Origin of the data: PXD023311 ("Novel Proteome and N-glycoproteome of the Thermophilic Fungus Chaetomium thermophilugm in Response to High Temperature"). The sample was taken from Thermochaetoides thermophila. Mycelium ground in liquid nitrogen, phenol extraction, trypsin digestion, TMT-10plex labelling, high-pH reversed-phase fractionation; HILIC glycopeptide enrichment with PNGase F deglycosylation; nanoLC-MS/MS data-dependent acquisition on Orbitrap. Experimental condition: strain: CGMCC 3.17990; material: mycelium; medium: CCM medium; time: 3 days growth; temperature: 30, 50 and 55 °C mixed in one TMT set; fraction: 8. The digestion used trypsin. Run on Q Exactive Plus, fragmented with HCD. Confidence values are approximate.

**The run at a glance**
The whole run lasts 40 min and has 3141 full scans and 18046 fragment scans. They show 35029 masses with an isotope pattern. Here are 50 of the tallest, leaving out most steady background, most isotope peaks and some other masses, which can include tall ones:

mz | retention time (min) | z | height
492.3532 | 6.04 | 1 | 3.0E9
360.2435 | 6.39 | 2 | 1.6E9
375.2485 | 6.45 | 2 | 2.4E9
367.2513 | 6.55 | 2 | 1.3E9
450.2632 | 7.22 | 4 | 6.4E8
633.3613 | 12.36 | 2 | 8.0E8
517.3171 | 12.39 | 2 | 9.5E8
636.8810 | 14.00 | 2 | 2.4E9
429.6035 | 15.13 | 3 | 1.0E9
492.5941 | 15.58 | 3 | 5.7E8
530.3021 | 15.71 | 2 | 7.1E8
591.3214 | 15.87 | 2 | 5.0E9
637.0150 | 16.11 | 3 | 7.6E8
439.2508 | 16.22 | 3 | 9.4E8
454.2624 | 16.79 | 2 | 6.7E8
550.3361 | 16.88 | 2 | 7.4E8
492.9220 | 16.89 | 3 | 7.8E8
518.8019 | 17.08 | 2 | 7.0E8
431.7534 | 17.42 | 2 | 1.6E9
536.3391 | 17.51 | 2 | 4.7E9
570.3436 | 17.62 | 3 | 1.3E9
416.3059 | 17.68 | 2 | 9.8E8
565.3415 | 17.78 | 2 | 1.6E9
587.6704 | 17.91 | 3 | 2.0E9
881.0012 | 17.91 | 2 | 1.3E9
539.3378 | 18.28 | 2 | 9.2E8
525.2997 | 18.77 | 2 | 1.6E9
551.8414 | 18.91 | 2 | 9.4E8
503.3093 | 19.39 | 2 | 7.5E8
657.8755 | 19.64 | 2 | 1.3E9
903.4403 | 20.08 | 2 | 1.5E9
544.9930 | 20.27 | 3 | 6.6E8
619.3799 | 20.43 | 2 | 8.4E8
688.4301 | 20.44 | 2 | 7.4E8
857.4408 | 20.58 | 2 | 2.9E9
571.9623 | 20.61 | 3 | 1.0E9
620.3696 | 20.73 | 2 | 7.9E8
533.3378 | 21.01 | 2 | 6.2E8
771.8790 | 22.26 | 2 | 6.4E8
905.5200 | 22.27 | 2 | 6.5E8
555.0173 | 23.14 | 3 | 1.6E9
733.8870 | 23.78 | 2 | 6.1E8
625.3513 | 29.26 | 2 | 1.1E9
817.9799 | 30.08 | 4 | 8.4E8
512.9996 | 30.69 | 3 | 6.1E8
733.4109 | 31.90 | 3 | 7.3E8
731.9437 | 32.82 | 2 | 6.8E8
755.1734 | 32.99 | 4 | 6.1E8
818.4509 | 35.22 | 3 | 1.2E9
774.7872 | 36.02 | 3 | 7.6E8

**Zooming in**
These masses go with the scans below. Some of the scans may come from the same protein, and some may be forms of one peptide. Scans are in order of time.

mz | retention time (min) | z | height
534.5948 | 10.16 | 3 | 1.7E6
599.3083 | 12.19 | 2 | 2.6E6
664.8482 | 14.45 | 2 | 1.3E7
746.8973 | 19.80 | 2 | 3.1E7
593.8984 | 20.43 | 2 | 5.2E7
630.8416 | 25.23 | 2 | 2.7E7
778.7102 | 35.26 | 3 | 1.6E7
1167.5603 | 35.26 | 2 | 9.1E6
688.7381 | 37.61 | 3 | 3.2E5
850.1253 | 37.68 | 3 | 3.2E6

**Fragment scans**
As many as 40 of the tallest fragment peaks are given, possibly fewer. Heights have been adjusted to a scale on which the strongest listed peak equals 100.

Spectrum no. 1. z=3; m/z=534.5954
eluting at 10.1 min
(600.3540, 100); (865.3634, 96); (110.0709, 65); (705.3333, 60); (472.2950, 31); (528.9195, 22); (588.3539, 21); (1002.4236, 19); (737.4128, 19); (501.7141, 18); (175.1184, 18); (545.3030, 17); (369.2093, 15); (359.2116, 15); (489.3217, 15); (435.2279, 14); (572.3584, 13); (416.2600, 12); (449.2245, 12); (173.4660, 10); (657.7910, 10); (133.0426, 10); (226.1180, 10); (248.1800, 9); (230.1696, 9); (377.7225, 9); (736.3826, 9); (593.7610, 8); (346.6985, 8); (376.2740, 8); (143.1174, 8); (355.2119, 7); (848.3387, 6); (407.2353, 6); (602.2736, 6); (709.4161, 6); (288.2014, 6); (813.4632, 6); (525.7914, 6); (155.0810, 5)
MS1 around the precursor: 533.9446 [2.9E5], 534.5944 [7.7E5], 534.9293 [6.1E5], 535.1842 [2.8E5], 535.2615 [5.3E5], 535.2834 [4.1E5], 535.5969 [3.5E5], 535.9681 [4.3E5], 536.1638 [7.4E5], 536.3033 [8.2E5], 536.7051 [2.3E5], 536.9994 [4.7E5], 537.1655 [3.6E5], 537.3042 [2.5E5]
Sequences that fit:
1) (tmt)-ELQHC(cam)C(cam)EQLR	confident, 99%
Marked peaks:
mz,ion
110.0709,H immonium
133.0426,C(cam) immonium
175.1184,y1
230.1696,whole tag
288.2014,y2
359.2116,b1
369.2093,b4(2+)
416.2600,y3
449.2245,b5(2+)
472.2950,b2
501.7141,y7(2+)
528.9195,precursor-NH3(3+)
545.3030,y4
572.3584,a3
593.7610,b7(2+)
600.3540,b3
657.7910,b8(2+)
705.3333,y5
709.4161,a4
737.4128,b4
848.3387,y6-NH3
865.3634,y6
1002.4236,y7

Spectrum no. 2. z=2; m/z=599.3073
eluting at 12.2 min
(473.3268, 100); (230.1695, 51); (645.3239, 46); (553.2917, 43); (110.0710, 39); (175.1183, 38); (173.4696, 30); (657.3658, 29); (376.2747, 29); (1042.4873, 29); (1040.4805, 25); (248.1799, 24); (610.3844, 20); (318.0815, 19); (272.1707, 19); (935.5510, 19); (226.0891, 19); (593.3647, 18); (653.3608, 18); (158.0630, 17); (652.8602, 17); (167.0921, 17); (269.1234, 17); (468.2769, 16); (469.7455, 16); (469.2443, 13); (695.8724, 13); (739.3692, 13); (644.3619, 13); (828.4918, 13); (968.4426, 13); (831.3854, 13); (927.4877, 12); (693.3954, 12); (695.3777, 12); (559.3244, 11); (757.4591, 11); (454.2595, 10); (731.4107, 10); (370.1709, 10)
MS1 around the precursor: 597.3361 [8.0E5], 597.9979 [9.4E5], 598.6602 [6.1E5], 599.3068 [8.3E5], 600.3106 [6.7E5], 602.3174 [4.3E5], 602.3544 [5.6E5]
Sequences that fit:
1) (tmt)-HADWHFR	confident, 98%
Marked peaks:
mz,ion
110.0710,H immonium
175.1183,y1
230.1695,whole tag
553.2917,b3
645.3239,y4
739.3692,b4
831.3854,y6

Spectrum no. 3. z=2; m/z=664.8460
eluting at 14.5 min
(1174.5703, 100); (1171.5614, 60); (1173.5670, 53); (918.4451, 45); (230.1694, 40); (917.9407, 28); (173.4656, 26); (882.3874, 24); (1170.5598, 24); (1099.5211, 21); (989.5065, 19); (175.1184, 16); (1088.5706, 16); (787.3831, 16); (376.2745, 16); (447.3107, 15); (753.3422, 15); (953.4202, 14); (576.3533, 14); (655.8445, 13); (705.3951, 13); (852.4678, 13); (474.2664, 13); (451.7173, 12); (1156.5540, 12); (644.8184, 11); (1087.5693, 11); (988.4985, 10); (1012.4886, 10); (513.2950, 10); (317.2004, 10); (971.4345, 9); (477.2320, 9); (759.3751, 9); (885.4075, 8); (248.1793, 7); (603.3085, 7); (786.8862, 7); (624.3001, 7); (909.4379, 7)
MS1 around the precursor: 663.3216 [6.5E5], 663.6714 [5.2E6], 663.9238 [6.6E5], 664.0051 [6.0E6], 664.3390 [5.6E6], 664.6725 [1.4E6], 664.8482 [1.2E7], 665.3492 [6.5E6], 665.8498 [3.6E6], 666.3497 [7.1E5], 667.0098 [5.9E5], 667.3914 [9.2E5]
Sequences that fit:
1) (tmt)-SC(cam)FEEAK(tmt)	confident, 99%
Marked peaks:
mz,ion
230.1694,whole tag
317.2004,b1
376.2745,y1
447.3107,y2
477.2320,b2
576.3533,y3
624.3001,b3
655.8445,precursor-H2O(2+)
705.3951,y4
753.3422,b4
852.4678,y5
882.3874,b5
953.4202,b6
1012.4886,y6
Looks chimeric with: (tmt)-GSRPC(cam)DVGGATVEGLER (3+, m/z 663.67): y1 175.1184, y4 474.2664, y5 603.3085, y10 988.4985, y11 1087.5693

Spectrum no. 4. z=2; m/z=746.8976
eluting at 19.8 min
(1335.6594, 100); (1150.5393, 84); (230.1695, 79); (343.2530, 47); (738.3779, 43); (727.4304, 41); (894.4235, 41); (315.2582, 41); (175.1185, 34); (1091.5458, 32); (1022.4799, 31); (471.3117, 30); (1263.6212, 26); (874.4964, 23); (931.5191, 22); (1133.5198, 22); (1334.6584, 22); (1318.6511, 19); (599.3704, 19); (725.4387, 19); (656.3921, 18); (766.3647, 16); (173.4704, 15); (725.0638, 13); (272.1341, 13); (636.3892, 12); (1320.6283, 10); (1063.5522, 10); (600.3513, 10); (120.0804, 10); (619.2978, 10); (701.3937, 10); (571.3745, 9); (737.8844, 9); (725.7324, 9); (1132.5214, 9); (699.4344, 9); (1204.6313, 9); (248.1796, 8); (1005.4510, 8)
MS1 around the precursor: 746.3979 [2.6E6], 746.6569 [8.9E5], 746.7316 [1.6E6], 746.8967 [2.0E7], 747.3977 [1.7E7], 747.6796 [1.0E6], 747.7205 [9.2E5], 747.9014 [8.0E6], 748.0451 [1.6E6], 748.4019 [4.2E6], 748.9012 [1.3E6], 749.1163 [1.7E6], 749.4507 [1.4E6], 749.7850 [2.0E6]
Sequences that fit:
1) (tmt)-IQQGAFGC(cam)LNR	confident, 99%
Marked peaks:
mz,ion
120.0804,F immonium
175.1185,y1
230.1695,whole tag
272.1341,y2-NH3
315.2582,a1
343.2530,b1
471.3117,b2
571.3745,a3
599.3704,b3
619.2978,y5
656.3921,b4
699.4344,a5
727.4304,b5
737.8844,precursor-H2O(2+)
738.3779,precursor-NH3(2+)
766.3647,y6
874.4964,b6
894.4235,y8
931.5191,b7
1005.4510,y9-NH3
1022.4799,y9
1063.5522,a8
1091.5458,b8
1133.5198,y10-NH3
1150.5393,y10
1204.6313,b9

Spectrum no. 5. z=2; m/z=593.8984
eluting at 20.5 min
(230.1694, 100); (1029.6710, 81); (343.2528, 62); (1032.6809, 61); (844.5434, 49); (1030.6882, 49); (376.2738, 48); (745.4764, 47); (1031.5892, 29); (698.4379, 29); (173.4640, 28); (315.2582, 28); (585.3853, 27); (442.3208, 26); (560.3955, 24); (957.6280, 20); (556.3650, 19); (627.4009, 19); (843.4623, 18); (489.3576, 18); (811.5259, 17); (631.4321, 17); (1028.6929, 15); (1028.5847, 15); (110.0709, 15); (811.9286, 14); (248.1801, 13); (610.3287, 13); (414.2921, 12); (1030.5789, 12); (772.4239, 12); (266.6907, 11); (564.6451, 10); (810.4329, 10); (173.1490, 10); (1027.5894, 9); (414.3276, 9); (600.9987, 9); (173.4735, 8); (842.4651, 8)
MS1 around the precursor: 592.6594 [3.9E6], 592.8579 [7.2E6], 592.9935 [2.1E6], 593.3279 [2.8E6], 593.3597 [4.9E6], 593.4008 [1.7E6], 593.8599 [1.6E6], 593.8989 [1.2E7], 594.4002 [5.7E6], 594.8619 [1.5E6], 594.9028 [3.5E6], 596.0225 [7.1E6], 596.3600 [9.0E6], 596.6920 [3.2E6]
Sequences that fit:
1) (tmt)-LVNAALK(tmt)	confident, 99%
Marked peaks:
mz,ion
230.1694,whole tag
315.2582,a1
343.2528,b1
376.2738,y1
414.3276,a2
442.3208,b2
489.3576,y2
556.3650,b3
560.3955,y3
585.3853,precursor-NH3(2+)
627.4009,b4
631.4321,y4
698.4379,b5
745.4764,y5
811.5259,b6
844.5434,y6

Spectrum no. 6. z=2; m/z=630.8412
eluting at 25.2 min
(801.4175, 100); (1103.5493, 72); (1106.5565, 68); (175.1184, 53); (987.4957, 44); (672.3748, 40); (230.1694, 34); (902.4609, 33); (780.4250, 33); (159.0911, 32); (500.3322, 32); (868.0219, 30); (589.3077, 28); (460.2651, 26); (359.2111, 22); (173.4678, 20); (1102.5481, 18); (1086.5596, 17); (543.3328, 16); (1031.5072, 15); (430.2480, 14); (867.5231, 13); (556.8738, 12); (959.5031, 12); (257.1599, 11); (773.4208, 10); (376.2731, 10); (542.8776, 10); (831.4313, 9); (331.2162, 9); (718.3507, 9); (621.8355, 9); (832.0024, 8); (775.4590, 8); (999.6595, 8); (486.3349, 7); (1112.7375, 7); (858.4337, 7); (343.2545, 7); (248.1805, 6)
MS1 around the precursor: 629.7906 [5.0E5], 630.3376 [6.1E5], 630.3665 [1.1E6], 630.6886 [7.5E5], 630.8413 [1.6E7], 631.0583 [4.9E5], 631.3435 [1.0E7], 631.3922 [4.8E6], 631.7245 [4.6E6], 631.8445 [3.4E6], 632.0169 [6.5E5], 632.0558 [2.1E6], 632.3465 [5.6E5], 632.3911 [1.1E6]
Sequences that fit:
1) (tmt)-EALEEWVR	confident, 99%
Marked peaks:
mz,ion
159.0911,W immonium
175.1184,y1
230.1694,whole tag
257.1599,y2-NH3
331.2162,a1
359.2111,b1
430.2480,b2
460.2651,y3
543.3328,b3
589.3077,y4
621.8355,precursor-H2O(2+)
672.3748,b4
718.3507,y5
773.4208,a5
801.4175,b5
831.4313,y6
959.5031,a6
987.4957,b6
1086.5596,b7

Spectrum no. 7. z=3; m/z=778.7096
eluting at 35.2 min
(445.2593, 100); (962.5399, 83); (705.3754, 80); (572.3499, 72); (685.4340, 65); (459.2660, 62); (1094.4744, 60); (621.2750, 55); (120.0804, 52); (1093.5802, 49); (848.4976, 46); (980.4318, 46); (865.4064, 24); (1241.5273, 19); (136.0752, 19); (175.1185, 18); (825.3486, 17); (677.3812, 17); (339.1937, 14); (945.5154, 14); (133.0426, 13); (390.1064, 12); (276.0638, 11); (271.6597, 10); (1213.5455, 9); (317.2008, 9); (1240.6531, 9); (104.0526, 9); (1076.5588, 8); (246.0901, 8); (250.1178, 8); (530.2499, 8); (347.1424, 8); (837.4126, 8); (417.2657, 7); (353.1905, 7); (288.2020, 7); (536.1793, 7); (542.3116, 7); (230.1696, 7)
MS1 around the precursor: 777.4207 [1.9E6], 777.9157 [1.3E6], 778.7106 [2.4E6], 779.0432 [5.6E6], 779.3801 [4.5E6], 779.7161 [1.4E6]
Sequences that fit:
1) (tmt)-SQPYC(cam)DNFMNYLLGNLR	confident, 99%
Marked peaks:
mz,ion
104.0526,M immonium
120.0804,F immonium
133.0426,C(cam) immonium
136.0752,Y immonium
175.1185,y1
230.1696,whole tag
246.0901,int(MN)
276.0638,int(C(cam)D)
288.2020,y2
317.2008,b1
390.1064,int(C(cam)DN)
417.2657,a2
445.2593,b2
459.2660,y4
536.1793,int(PYC(cam)D)
542.3116,b3
572.3499,y5
677.3812,a4
685.4340,y6
705.3754,b4
837.4126,a5
848.4976,y7
865.4064,b5
945.5154,y8-NH3
962.5399,y8
980.4318,b6
1076.5588,y9-NH3
1093.5802,y9
1094.4744,b7
1240.6531,y10

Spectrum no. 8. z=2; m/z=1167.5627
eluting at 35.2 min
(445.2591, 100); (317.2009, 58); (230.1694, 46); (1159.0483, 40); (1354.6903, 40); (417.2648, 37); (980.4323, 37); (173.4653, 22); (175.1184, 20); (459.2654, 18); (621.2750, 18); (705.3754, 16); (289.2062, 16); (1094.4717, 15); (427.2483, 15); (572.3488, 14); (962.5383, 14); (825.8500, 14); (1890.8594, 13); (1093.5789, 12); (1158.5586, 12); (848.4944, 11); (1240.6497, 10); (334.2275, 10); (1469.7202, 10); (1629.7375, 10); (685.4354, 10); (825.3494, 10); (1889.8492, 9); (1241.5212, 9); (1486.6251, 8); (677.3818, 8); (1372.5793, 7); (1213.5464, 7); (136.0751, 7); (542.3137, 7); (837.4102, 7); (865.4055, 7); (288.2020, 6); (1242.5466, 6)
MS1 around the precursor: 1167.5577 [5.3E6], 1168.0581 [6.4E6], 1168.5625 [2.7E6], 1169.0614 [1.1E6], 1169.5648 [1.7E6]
The same neutral mass as scan 7, in a different charge state and at about the same time. The peaks in common include scan 7's y2, y4, y5, y6, y7, y8, y9 and y10.
Sequences that fit:
1) (tmt)-SQPYC(cam)DNFMNYLLGNLR	confident, 99%
Marked peaks:
mz,ion
136.0751,Y immonium
175.1184,y1
230.1694,whole tag
288.2020,y2
289.2062,a1
317.2009,b1
417.2648,a2
427.2483,b2-H2O
445.2591,b2
459.2654,y4
542.3137,b3
572.3488,y5
677.3818,a4
685.4354,y6
705.3754,b4
837.4102,a5
848.4944,y7
865.4055,b5
962.5383,y8
980.4323,b6
1093.5789,y9
1094.4717,b7
1158.5586,precursor-H2O(2+)
1159.0483,precursor-NH3(2+)
1240.6497,y10
1354.6903,y11
1372.5793,b9
1469.7202,y12
1486.6251,b10
1629.7375,y13
1889.8492,y15
1890.8594,y15+i

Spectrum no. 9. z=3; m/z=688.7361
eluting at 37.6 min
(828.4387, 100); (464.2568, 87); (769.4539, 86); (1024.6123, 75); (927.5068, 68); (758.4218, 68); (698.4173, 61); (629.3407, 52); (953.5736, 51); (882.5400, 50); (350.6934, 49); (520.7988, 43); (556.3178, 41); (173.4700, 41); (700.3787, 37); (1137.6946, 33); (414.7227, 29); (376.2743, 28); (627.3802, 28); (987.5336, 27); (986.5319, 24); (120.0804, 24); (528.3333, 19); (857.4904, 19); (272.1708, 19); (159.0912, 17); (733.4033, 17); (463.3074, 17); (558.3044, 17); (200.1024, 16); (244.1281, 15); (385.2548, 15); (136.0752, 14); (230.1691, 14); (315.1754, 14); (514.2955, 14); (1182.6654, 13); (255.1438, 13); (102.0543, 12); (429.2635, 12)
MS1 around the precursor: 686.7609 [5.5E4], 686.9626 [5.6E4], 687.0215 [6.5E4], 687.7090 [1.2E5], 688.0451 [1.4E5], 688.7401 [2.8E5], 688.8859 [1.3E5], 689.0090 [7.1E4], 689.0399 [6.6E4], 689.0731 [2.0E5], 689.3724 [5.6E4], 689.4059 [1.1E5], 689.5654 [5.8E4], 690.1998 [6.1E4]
Sequences that fit:
1) (tmt)-AGQ(deam)AAAQVIAAIAAIELPR	fairly confident, 95%
Marked peaks:
mz,ion
102.0543,E immonium
200.1024,int(AQ)
230.1691,whole tag
255.1438,y2-NH3
272.1708,y2
385.2548,y3
514.2955,y4
558.3044,b4
627.3802,y5
629.3407,b5
698.4173,y6
700.3787,b6
769.4539,y7
828.4387,b7
882.5400,y8
927.5068,b8
953.5736,y9
1024.6123,y10
1137.6946,y11
1182.6654,b11

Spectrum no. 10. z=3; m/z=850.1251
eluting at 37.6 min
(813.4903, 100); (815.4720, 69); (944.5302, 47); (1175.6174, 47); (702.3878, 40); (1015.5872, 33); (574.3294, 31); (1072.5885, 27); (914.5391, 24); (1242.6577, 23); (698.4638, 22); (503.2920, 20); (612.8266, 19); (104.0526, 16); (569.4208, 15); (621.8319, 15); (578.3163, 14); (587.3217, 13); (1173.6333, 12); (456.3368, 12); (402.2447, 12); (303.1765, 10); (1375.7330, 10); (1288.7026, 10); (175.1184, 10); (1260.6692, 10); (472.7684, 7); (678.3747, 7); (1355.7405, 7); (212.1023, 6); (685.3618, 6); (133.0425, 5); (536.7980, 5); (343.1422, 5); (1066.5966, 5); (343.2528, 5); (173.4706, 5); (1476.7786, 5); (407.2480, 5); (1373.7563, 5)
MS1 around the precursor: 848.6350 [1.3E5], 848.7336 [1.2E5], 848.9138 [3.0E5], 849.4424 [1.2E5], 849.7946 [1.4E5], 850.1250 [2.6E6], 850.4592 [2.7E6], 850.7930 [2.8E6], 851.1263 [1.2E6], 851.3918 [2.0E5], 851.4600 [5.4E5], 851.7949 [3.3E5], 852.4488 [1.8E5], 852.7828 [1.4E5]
Sequences that fit:
1) (tmt)-LILEDMQTSLC(cam)TVLQATVQR	confident, 99%
Marked peaks:
mz,ion
104.0526,M immonium
133.0425,C(cam) immonium
175.1184,y1
303.1765,y2
343.2528,b1
402.2447,y3
456.3368,b2
503.2920,y4
569.4208,b3
574.3294,y5
685.3618,y6-NH3
698.4638,b4
702.3878,y6
813.4903,b5
815.4720,y7
914.5391,y8
944.5302,b6
1015.5872,y9
1072.5885,b7
1173.6333,b8
1175.6174,y10
1242.6577,b9-H2O
1260.6692,b9
1288.7026,y11
1355.7405,b10-H2O
1373.7563,b10
1375.7330,y12
1476.7786,y13

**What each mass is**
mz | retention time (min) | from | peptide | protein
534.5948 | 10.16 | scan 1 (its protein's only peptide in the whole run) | (tmt)-ELQHC(cam)C(cam)EQLR | PAP-associated domain-containing protein (G0S550) (rests on one peptide)
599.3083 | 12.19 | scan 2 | (tmt)-HADWHFR | Importin-95 (G0S143)
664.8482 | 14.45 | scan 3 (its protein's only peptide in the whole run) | (tmt)-SC(cam)FEEAK(tmt) | Glutathione synthetase (G0S540) (rests on one peptide)
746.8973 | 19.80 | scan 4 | (tmt)-IQQGAFGC(cam)LNR | Importin-95 (G0S143)
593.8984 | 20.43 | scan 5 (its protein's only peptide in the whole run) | (tmt)-LVNAALK(tmt) | Bola-like protein (G0S8P2) (rests on one peptide)
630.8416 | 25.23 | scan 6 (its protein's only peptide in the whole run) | (tmt)-EALEEWVR | MICOS complex subunit (G0SDV0) (rests on one peptide)
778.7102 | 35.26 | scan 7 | (tmt)-SQPYC(cam)DNFMNYLLGNLR | Importin-95 (G0S143)
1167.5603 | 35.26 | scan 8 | (tmt)-SQPYC(cam)DNFMNYLLGNLR | Importin-95 (G0S143)
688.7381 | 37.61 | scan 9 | (tmt)-AGQ(deam)AAAQVIAAIAAIELPR | Importin-95 (G0S143)
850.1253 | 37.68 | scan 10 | (tmt)-LILEDMQTSLC(cam)TVLQATVQR | Importin-95 (G0S143)

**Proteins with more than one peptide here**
- Scans 2, 4, 7, 8, 9 and 10: 5 peptides of Importin-95 (CTHT_0012280, G0S143, Chaetomium thermophilum). These scans cover residues 111-129, 240-250, 382-388, 572-591 and 681-697 of its 877 residues.